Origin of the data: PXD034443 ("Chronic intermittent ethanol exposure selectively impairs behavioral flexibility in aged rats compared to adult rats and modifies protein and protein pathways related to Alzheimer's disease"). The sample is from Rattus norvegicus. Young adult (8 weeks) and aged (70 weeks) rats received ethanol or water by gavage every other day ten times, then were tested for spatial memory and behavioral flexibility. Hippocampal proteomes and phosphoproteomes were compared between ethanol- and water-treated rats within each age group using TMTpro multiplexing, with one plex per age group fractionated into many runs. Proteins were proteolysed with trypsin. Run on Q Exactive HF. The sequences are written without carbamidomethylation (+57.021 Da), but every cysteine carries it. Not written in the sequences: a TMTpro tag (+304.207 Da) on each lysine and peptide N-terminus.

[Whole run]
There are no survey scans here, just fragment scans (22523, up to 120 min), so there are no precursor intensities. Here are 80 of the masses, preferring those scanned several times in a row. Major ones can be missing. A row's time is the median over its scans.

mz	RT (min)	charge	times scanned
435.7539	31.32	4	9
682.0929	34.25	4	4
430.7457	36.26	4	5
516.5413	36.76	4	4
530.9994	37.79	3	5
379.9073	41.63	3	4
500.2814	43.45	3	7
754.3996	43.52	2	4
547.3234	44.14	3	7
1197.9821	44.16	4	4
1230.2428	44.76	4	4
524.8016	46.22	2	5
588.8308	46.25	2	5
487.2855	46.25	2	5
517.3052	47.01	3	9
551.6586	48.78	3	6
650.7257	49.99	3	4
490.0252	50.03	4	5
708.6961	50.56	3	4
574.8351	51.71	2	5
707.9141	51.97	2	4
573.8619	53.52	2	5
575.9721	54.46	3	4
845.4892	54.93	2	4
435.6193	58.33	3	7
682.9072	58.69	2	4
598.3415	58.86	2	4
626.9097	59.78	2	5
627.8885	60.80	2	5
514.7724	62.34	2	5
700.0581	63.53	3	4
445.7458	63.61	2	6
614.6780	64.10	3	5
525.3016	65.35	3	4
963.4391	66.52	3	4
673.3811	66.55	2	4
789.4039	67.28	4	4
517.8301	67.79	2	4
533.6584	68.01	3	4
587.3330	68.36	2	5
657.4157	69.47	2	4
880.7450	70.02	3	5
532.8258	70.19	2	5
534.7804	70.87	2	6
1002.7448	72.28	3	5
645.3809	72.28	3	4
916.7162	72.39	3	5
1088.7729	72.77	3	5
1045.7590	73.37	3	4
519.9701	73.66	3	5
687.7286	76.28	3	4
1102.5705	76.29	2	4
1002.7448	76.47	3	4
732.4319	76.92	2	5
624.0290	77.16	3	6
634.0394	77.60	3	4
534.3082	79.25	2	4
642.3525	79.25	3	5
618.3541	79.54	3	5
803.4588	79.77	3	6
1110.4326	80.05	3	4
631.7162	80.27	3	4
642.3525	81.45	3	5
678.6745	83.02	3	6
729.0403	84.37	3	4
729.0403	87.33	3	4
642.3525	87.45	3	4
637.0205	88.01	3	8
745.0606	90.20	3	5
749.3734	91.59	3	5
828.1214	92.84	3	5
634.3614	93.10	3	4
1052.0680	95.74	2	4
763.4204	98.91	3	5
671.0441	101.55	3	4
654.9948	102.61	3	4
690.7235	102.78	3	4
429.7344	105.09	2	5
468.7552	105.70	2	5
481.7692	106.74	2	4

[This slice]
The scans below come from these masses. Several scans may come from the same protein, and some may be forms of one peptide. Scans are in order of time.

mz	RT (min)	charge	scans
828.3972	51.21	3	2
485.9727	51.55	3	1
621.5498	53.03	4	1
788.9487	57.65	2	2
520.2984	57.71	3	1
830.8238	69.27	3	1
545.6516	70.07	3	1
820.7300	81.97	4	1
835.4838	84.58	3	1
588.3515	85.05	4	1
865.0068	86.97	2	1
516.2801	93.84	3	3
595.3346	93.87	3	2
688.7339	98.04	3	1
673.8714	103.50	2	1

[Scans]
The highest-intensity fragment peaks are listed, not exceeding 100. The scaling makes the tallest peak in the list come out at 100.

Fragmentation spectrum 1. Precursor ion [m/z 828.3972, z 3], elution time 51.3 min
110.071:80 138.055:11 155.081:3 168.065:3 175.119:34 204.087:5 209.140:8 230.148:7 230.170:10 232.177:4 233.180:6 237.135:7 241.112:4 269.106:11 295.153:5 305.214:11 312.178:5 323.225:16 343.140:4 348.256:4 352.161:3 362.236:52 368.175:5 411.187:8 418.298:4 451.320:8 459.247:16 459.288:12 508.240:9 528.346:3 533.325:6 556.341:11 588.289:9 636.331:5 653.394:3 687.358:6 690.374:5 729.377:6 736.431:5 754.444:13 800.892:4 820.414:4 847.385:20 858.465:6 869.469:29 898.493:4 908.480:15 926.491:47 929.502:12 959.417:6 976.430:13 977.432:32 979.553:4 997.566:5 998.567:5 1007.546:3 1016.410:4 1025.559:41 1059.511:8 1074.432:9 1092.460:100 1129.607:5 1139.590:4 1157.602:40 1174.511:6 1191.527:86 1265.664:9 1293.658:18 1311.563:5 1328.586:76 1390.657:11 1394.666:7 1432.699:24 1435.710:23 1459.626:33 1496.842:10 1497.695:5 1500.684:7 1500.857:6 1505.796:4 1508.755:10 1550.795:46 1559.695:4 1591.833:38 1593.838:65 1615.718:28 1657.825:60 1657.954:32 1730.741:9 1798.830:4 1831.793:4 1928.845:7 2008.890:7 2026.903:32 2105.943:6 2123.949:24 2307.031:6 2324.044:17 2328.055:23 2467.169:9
Assigned peaks:
175.119 y1
312.178 y2
459.247 y3
588.289 y4
687.358 y5
847.385 y6
976.430 y7
362.236 b1
459.288 b2
556.341 b3
653.394 b4
754.444 b5
869.469 b6
926.491 b7
1025.559 b8
1293.658 b10
295.153 y2-NH3
1074.432 y8-NH3
736.431 b5-H2O
908.480 b7-H2O
1007.546 b8-H2O
528.346 a3
898.493 a7
997.566 a8
1265.664 a10
352.161 HVD internal
368.175 VMH internal
411.187 PPTN[Deamidated] internal
508.240 PPPTN[Deamidated] internal
110.071 imm. H
305.214 whole tag
998.567 a8 13C
Match: GPPPTN[Deamidated]GVMHVDECVEFHR
Reliability: high, 99%
Close rivals: none found

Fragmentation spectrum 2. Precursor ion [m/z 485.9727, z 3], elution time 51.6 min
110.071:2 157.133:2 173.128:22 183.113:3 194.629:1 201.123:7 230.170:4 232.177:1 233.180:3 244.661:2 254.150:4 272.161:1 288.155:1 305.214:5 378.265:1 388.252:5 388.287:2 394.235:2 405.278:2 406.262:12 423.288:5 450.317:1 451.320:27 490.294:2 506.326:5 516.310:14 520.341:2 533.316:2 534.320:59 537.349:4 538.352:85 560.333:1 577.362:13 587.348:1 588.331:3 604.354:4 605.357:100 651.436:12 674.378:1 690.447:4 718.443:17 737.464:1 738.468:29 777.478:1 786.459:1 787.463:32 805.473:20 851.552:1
Assigned peaks:
451.320 y1
538.352 y2
651.436 y3
738.468 y4
851.552 y5
406.262 b1
534.320 b2
605.357 b3
718.443 b4
805.473 b5
520.341 y2-H2O
516.310 b2-H2O
587.348 b3-H2O
588.331 b3-NH3
787.463 b5-H2O
378.265 a1
506.326 a2
577.362 a3
690.447 a4
777.478 a5
173.128 IS-CO internal
183.113 IS-H2O internal
201.123 IS internal
254.150 AIS-H2O internal
272.161 AIS internal
288.155 SIS internal
305.214 whole tag
Match: TQAISISK
Reliability: high, 99%
Close rivals: none found

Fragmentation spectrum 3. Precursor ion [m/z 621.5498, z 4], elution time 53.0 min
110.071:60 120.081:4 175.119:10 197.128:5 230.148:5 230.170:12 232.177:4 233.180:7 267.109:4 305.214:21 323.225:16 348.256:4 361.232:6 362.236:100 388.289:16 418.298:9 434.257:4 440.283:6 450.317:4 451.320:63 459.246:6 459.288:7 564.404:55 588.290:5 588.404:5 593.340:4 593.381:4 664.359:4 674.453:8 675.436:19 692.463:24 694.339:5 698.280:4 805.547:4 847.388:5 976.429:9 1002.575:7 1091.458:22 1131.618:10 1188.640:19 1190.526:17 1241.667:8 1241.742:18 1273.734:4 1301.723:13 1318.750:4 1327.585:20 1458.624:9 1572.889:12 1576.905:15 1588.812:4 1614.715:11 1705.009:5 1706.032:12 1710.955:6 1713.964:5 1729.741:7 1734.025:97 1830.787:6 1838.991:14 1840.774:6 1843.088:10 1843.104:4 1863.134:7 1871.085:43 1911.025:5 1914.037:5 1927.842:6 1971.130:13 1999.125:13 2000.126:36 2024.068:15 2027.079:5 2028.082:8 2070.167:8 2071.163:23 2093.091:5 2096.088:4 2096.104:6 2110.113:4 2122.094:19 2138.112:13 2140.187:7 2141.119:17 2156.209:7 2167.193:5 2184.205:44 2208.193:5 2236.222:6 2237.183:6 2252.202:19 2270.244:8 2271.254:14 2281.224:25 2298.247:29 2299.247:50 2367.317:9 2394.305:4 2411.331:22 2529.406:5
The same neutral mass as scan 1, in a different charge state, but 2 min later. Shared peaks include that scan's b1, b2, y1, y3, y4, y6 and y7.
Assigned peaks:
175.119 y1
459.246 y3
588.290 y4
847.388 y6
976.429 y7
1091.458 y8
1190.526 y9
1327.585 y10
1458.624 y11
1614.715 y13
1729.741 y14
1830.787 y15
1927.842 y16
362.236 b1
459.288 b2
110.071 imm. H
120.081 imm. F
305.214 whole tag
Match: GPPPTN[Deamidated]GVMHVDECVEFHR
Reliability: high, 98%
Close rivals: none found

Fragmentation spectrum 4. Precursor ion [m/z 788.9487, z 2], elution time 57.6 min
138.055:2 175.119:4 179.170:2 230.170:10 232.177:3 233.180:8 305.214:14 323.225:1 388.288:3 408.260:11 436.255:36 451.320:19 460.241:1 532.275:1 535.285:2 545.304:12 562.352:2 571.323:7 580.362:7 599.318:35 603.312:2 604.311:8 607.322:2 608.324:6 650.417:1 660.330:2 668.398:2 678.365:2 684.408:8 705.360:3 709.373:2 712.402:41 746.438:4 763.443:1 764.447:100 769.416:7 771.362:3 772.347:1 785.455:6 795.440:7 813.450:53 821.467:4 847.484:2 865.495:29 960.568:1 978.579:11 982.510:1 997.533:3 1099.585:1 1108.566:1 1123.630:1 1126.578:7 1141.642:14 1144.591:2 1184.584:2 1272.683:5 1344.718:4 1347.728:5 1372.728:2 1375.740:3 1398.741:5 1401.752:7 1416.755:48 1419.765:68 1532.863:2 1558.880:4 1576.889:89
Assigned peaks:
451.320 y1
580.362 y2
764.447 y4
865.495 y5
978.579 y6
1141.642 y7
571.323 y7²⁺
436.255 b1
599.318 b2
712.402 b3
813.450 b4
997.533 b6
1126.578 b7
562.352 y2-H2O
746.438 y4-H2O
847.484 y5-H2O
960.568 y6-H2O
1123.630 y7-H2O
795.440 b4-H2O
1108.566 b7-H2O
408.260 a1
684.408 a3
785.455 a4
1576.889 precursor
305.214 whole tag
Match: MYLTPSEK
Reliability: high, 99%
Close rivals: none found

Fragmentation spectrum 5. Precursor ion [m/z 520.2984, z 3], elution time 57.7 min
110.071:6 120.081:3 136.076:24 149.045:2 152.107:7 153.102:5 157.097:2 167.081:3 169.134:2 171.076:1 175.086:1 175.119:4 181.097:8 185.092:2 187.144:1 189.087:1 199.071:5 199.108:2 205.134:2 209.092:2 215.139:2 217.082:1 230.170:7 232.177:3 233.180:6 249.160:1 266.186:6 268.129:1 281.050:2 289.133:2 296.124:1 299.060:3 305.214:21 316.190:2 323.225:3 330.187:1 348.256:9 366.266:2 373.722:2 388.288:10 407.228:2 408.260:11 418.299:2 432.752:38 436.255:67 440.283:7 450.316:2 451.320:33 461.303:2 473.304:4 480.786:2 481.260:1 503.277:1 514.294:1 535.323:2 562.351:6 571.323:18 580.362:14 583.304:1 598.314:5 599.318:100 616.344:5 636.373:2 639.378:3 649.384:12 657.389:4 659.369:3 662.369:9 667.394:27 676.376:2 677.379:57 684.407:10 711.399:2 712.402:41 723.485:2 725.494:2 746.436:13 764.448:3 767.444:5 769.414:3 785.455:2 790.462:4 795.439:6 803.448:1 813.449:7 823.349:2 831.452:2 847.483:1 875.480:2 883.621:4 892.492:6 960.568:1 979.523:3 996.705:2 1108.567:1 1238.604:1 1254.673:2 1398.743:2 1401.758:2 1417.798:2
Relative to scan 4, the neutral mass is about 18.01 Da lighter. Shared peaks include that scan's b1, b2, b3, b4, y1 and y2. Moved by the same mass: scan 4's b6 to 979.523, b7 to 1108.567, y4 to 746.436, y5 to 847.483, y6 to 960.568.
Assigned peaks:
451.320 y1
580.362 y2
649.384 y3
746.436 y4
373.722 y4²⁺
847.483 y5
960.568 y6
480.786 y6²⁺
436.255 b1
599.318 b2
712.402 b3
813.449 b4
979.523 b6
1108.567 b7
562.351 y2-H2O
316.190 y3-H2O²⁺
795.439 b4-H2O
892.492 b5-H2O
408.260 a1
571.323 a2
684.407 a3
785.455 a4
514.294 precursor-H2O³⁺
167.081 PS[Dehydrated] internal
171.076 S[Dehydrated]E-CO internal
181.097 TP-H2O internal
187.144 LT-CO internal
199.071 S[Dehydrated]E internal
199.108 TP internal
215.139 LT internal
268.129 TPS[Dehydrated] internal
296.124 PS[Dehydrated]E internal
136.076 imm. Y
305.214 whole tag
Match: MYLTPS[Dehydrated]EK
Reliability: low, 50%
Close rivals: something unlisted [low, 50%]

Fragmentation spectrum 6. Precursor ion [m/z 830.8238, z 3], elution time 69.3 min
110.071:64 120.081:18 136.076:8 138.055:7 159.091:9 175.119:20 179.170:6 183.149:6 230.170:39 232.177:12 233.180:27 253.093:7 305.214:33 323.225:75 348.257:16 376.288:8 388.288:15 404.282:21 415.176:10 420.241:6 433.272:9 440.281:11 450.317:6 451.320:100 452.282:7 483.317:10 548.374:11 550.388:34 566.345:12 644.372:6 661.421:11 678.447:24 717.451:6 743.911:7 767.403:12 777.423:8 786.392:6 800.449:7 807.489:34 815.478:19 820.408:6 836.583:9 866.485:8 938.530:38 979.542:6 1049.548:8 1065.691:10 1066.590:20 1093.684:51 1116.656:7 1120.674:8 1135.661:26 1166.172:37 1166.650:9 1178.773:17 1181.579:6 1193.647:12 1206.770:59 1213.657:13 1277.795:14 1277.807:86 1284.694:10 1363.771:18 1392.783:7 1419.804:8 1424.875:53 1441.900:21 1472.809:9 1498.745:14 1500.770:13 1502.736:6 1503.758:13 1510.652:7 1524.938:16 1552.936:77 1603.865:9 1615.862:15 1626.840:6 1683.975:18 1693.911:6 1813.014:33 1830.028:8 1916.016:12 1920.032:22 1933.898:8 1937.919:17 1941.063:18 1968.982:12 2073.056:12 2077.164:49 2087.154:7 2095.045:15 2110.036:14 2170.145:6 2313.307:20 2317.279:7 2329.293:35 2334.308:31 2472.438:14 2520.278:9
Assigned peaks:
451.320 y1
550.388 y2
678.447 y3
807.489 y4
938.530 y5
1066.590 y6
1213.657 y7
1284.694 y8
404.282 b1
836.583 b2
483.317 b3²⁺
1093.684 b4
1206.770 b5
1277.807 b6
1424.875 b7
1552.936 b8
1683.975 b9
1813.014 b10
1941.063 b11
661.421 y3-NH3
376.288 a1
1065.691 a4
1178.773 a5
1524.938 a8
120.081 imm. F
305.214 whole tag
Match: VKEQLAFQMEQVK
Reliability: high, 99%
Close rivals: none found

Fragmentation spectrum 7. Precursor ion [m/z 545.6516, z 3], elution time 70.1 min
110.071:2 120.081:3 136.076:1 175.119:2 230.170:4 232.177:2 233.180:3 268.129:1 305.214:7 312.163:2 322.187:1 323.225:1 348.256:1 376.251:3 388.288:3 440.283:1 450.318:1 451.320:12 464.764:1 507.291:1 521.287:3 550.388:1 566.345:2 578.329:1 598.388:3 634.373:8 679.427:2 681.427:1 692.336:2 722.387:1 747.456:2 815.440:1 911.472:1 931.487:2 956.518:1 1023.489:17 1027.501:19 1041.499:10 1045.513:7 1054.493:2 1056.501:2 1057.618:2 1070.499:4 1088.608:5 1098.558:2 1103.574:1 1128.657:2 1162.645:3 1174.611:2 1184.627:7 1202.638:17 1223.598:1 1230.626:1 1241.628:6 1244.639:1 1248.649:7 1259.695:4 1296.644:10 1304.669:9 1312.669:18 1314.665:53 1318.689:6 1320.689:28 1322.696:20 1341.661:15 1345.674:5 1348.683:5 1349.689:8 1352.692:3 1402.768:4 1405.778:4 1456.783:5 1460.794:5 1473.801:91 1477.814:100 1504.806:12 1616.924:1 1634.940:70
Assigned peaks: nothing assigned
Match: none found

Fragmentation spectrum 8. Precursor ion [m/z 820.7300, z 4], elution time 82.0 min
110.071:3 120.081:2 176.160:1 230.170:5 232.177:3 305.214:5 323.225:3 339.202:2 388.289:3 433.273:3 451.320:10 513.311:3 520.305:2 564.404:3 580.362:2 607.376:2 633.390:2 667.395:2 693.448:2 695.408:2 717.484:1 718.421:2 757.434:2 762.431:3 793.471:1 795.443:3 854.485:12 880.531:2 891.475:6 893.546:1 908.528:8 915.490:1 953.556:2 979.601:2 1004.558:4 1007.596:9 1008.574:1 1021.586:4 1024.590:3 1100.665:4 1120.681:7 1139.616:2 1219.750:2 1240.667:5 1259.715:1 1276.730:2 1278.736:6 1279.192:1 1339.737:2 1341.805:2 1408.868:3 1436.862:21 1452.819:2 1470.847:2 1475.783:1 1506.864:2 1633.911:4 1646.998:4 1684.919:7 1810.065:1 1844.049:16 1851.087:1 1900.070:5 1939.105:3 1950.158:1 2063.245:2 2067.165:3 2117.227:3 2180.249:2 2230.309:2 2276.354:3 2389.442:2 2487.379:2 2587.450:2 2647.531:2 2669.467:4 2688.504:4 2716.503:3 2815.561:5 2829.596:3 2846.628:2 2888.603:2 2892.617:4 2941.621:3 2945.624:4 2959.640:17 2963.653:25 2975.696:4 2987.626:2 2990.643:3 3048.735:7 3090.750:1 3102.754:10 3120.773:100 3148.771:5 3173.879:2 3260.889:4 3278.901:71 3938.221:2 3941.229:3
Assigned peaks:
451.320 y1
564.404 y2
793.471 y4
2389.442 y15
1259.715 y16²⁺
2647.531 y17
718.421 b7²⁺
1844.049 b10
1939.105 y14-H2O
110.071 imm. H
120.081 imm. F
305.214 whole tag
Match: TPEEEKLHRDVFLPSVDNLK via the M+1 peak
Reliability: very low, 30%
Close rivals: something unlisted [medium, 70%]

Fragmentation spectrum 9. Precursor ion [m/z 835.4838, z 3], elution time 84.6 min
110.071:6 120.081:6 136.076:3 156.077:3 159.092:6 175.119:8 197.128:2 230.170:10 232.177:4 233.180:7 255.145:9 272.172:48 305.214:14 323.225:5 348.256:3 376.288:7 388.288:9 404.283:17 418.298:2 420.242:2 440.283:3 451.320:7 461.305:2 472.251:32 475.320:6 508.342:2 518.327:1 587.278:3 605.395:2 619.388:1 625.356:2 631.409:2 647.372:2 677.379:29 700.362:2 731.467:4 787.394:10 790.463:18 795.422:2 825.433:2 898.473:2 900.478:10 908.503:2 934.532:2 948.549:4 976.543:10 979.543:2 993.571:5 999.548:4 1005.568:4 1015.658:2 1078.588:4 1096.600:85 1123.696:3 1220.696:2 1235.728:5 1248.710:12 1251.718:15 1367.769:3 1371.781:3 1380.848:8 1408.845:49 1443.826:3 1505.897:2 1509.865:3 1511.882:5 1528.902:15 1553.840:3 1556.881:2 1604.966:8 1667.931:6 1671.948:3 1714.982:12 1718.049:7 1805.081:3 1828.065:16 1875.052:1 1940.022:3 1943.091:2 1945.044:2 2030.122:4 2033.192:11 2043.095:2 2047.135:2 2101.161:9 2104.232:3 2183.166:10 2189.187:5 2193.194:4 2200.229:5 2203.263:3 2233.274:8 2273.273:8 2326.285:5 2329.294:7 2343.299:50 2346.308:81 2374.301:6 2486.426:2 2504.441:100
Assigned peaks:
175.119 y1
272.172 y2
472.251 y4
587.278 y5
700.362 y6
787.394 y7
900.478 y8
999.548 y9
1096.600 y10
1528.902 y11
1714.982 y12
1828.065 y13
1943.091 y14
2030.122 y15
2101.161 y16
404.283 b1
475.320 b2
677.379 b4
790.463 b5
976.543 b6
1408.845 b7
1505.897 b8
1604.966 b9
1718.049 b10
1805.081 b11
2033.192 b13
2104.232 b14
2233.274 b15
255.145 y2-NH3
1078.588 y10-H2O
1511.882 y11-NH3
376.288 a1
948.549 a6
1380.848 a7
2504.441 precursor
197.128 PV internal
619.388 WK internal
625.356 PVLSID internal
159.092 imm. W
305.214 whole tag
Match: VASDIWKPVLSIDAEPR
Reliability: high, 99%
Close rivals: none found

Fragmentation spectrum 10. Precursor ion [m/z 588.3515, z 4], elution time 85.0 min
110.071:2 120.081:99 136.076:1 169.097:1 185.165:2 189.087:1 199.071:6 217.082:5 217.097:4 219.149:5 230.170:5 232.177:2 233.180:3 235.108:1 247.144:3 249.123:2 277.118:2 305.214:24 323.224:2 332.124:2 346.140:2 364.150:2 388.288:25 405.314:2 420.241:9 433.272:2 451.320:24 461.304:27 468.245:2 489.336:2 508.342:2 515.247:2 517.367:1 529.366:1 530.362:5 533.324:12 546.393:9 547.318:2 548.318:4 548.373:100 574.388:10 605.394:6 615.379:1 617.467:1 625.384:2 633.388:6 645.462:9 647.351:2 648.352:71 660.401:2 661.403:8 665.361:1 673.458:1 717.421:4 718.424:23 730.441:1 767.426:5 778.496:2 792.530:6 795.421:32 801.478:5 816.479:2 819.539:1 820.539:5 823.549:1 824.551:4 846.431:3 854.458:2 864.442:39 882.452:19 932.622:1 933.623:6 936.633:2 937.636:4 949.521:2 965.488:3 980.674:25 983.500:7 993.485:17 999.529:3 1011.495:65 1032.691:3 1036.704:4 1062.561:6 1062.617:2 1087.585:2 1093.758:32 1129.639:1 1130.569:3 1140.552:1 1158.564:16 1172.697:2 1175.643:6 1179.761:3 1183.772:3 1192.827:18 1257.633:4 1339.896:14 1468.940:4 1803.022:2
Assigned peaks:
451.320 y1
548.373 y2
980.674 y3
1093.758 y4
1192.827 y5
1339.896 y6
1468.940 y7
778.496 y8²⁺
420.241 b1
533.324 b2
648.352 b3
795.421 b4
882.452 b5
1011.495 b6
1158.564 b7
1257.633 b8
1803.022 b10
530.362 y2-H2O
864.442 b5-H2O
993.485 b6-H2O
1140.552 b7-H2O
767.426 a4
854.458 a5
983.500 a6
1130.569 a7
189.087 SE-CO internal
199.071 SE-H2O internal
217.082 SE internal
217.097 FS-H2O internal
219.149 FV-CO internal
235.108 FS internal
247.144 FV internal
249.123 EF-CO internal
277.118 EF internal
346.140 FSE-H2O internal
364.150 FSE internal
546.393 IK internal
645.462 VIK internal
792.530 FVIK internal
120.081 imm. F
305.214 whole tag
Match: DLDFSEFVIKPK
Reliability: high, 99%
Close rivals: none found

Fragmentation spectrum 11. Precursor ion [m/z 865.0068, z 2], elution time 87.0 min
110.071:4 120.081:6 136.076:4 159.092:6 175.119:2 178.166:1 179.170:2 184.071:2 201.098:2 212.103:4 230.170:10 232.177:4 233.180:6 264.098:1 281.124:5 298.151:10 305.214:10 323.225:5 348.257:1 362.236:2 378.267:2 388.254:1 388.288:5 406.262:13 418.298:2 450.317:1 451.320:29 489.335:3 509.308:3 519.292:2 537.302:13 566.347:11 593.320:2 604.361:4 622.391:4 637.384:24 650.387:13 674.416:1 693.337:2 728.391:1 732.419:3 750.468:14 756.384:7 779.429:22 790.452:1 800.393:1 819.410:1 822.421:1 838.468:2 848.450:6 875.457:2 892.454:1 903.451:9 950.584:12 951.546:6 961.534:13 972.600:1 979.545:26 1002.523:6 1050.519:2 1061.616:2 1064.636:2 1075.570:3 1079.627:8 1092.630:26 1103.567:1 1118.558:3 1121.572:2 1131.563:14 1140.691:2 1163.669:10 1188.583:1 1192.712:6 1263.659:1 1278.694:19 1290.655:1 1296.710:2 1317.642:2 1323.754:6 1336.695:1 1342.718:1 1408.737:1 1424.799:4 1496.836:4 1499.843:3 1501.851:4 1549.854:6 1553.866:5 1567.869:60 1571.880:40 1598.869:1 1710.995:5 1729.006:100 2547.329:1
Assigned peaks:
451.320 y1
566.347 y2
637.384 y3
750.468 y4
950.584 y6
1079.627 y7
1192.712 y8
1323.754 y9
406.262 b1
537.302 b2
650.387 b3
779.429 b4
979.545 b6
1092.630 b7
1163.669 b8
1278.694 b9
1061.616 y7-H2O
519.292 b2-H2O
848.450 b5-H2O
961.534 b6-H2O
378.267 a1
509.308 a2
622.391 a3
951.546 a6
1064.636 a7
1729.006 precursor
305.214 whole tag
Match: TMLESLIADK
Reliability: high, 99%
Close rivals: none found

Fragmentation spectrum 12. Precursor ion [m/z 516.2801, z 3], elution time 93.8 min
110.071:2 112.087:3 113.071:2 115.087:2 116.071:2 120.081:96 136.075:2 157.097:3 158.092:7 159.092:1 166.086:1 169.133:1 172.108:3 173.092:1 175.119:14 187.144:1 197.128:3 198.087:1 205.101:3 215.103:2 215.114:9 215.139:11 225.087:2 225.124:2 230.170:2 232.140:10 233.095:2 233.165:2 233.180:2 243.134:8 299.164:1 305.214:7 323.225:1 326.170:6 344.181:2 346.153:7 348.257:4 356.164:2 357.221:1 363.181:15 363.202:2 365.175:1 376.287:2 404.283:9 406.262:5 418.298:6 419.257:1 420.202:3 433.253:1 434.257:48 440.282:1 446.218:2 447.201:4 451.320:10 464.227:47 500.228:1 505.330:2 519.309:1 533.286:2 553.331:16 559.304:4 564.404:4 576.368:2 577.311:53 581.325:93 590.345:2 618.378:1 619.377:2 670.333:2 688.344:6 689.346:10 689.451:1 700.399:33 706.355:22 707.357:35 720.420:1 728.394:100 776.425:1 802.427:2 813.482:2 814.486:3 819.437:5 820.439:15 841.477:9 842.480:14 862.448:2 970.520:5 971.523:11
Assigned peaks:
175.119 y1
232.140 y2
363.181 y3
464.227 y4
577.311 y5
706.355 y6
819.437 y7
434.257 b1
581.325 b2
728.394 b3
841.477 b4
970.520 b5
158.092 y1-NH3
215.114 y2-NH3
346.153 y3-NH3
446.218 y4-H2O
447.201 y4-NH3
559.304 y5-H2O
688.344 y6-H2O
406.262 a1
553.331 a2
700.399 a3
813.482 a4
187.144 LT-CO internal
197.128 LT-H2O internal
205.101 TM-CO internal
215.139 LT internal
225.124 LE-H2O internal
233.095 TM internal
243.134 LE internal
326.170 ELT-H2O internal
344.181 ELT internal
112.087 imm. R-NH3
120.081 imm. F
305.214 whole tag
Match: EFFLELTMGR
Reliability: high, 99%
Close rivals: none found

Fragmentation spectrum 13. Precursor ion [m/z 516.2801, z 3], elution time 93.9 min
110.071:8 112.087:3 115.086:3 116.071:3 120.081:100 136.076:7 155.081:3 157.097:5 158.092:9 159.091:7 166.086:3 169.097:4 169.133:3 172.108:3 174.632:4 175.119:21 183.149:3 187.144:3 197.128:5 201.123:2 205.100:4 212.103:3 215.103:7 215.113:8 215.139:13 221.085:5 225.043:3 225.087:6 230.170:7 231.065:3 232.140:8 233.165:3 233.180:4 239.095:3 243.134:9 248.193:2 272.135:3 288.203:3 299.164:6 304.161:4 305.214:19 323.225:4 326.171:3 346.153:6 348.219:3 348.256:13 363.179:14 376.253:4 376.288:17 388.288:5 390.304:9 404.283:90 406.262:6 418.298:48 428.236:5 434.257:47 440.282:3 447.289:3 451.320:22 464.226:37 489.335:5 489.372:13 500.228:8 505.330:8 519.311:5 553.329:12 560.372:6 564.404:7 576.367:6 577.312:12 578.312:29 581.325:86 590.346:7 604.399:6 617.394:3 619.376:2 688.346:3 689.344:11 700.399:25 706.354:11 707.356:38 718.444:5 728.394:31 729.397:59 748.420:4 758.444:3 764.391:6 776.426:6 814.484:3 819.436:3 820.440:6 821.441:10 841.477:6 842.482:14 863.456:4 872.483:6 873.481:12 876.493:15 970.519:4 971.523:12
Same precursor as scan 12 and at about the same time. The peaks in common include that scan's b5, y1, y2, y3, y4, y5, y6 and y7.
Assigned peaks:
175.119 y1
232.140 y2
363.179 y3
464.226 y4
577.312 y5
706.354 y6
819.436 y7
434.257 b1
581.325 b2
728.394 b3
841.477 b4
970.519 b5
158.092 y1-NH3
215.113 y2-NH3
346.153 y3-NH3
688.346 y6-H2O
406.262 a1
553.329 a2
700.399 a3
112.087 imm. R-NH3
120.081 imm. F
305.214 whole tag
Match: EFFLELTMGR
Reliability: high, 99%
Close rivals: none found

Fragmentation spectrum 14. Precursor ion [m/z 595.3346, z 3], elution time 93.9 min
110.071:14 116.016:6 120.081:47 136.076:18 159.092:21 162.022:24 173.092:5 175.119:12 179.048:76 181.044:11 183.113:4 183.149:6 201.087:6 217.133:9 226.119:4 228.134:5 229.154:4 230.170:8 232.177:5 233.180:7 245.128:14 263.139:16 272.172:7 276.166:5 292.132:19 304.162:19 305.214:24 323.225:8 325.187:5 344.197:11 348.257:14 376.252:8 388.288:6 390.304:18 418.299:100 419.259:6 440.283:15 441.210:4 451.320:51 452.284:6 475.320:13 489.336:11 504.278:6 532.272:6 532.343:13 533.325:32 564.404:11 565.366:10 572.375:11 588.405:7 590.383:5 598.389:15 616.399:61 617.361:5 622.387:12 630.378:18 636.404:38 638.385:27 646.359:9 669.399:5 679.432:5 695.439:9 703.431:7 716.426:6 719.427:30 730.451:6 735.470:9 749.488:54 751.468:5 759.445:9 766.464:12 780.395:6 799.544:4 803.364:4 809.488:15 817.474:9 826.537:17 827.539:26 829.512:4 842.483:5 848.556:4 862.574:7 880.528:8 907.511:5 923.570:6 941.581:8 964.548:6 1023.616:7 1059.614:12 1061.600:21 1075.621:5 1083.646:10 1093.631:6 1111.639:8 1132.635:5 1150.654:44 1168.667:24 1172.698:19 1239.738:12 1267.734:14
Assigned peaks: nothing assigned
Match: no peptide assigned

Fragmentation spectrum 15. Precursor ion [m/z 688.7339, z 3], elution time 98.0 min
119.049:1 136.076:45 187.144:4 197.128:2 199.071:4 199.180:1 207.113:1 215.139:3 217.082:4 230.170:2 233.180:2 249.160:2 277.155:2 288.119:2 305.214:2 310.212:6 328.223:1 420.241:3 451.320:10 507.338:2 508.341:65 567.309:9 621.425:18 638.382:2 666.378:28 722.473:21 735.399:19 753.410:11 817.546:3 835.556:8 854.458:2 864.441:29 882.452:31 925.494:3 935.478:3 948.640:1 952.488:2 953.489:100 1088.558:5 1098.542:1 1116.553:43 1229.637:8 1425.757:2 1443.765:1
Assigned peaks:
451.320 y1
508.341 y2
621.425 y3
722.473 y4
835.556 y5
948.640 y6
420.241 b1
567.309 b2
666.378 b3
753.410 b4
882.452 b5
953.489 b6
1116.553 b7
1229.637 b8
1443.765 b10
817.546 y5-H2O
735.399 b4-H2O
864.441 b5-H2O
935.478 b6-H2O
1098.542 b7-H2O
1425.757 b10-H2O
638.382 a3
854.458 a5
925.494 a6
1088.558 a7
187.144 LT-CO internal
197.128 LT-H2O internal
199.071 SE-H2O internal
215.139 LT internal
217.082 SE internal
249.160 YL-CO internal
277.155 YL internal
288.119 SEA internal
310.212 LLT-H2O internal
328.223 LLT internal
136.076 imm. Y
305.214 whole tag
Match: DFVSEAYLLTLGK
Reliability: low, 50%
Close rivals: DFVSEAYLITLGK [low, 50%]
These differ only by I and L, which have the same mass.

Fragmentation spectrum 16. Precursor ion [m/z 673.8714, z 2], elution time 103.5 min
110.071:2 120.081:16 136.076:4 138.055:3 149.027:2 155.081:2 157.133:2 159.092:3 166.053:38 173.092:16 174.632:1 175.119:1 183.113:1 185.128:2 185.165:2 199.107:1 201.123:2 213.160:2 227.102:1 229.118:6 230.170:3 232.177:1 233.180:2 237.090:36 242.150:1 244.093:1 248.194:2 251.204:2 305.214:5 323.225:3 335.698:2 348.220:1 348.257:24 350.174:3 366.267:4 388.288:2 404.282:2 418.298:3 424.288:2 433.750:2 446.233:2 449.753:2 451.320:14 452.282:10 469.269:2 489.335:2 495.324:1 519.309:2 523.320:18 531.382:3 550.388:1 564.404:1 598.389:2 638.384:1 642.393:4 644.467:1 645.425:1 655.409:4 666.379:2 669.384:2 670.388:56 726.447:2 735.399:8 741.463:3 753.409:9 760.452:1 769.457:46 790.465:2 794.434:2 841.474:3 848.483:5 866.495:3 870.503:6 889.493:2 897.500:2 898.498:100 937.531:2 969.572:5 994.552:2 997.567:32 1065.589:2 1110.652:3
Assigned peaks:
166.053 y1
237.090 y2
350.174 y3
452.282 b1
523.320 b2
670.388 b3
769.457 b4
898.498 b5
997.567 b6
1110.652 b7
173.092 y2-CH4SO
424.288 a1
495.324 a2
642.393 a3
741.463 a4
870.503 a5
969.572 a6
157.133 IA-CO internal
185.128 IA internal
185.165 VI-CO internal
201.123 VE-CO internal
213.160 VI internal
229.118 VE internal
120.081 imm. F
305.214 whole tag
Match: FAFVEVIAM[Oxidation]
Reliability: high, 99%
Close rivals: none found

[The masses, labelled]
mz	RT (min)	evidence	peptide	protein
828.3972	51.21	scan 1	GPPPTN[Deamidated]GVMHVDECVEFHR	Cyfip2
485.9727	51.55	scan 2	TQAISISK	Hip1r
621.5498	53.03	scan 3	GPPPTN[Deamidated]GVMHVDECVEFHR	Cyfip2
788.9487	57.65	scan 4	MYLTPSEK	Cyfip2
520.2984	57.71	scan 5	MYLTPS[Dehydrated]EK (uncertain)	Cyfip2, if the peptide is right
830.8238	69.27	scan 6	VKEQLAFQMEQVK	Hip1r
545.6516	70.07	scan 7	unknown	-
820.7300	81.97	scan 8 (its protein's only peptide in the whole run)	TPEEEKLHRDVFLPSVDNLK via the M+1 peak (only a guess)	Lman2l, if the peptide is right (rests on one peptide)
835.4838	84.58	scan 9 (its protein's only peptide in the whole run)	VASDIWKPVLSIDAEPR	Champ1 (rests on one peptide)
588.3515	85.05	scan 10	DLDFSEFVIKPK	Usp11
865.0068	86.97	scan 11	TMLESLIADK	Cyfip2
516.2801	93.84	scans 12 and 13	EFFLELTMGR	Cyfip2
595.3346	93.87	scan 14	unknown	-
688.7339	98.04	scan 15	DFVSEAYLLTLGK (I or L uncertain)	Cyfip2
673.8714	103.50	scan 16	FAFVEVIAM[Oxidation]	Cyfip2

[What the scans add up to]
- Scans 1, 3, 4, 11, 12, 13, 15 and 16: 6 peptides of Cytoplasmic FMR1-interacting protein (Cyfip2, A0A0G2JT63). These scans cover residues 151-163, 253-260, 448-456, 588-597, 649-658 and 1135-1153 of its 1278 residues. Scan 5 may belong here too.
- Scans 2 and 6: 2 peptides of Huntingtin-interacting protein 1-related protein (Hip1r, Q99PW9). These scans cover residues 42-49 and 500-512 of its 1079 residues.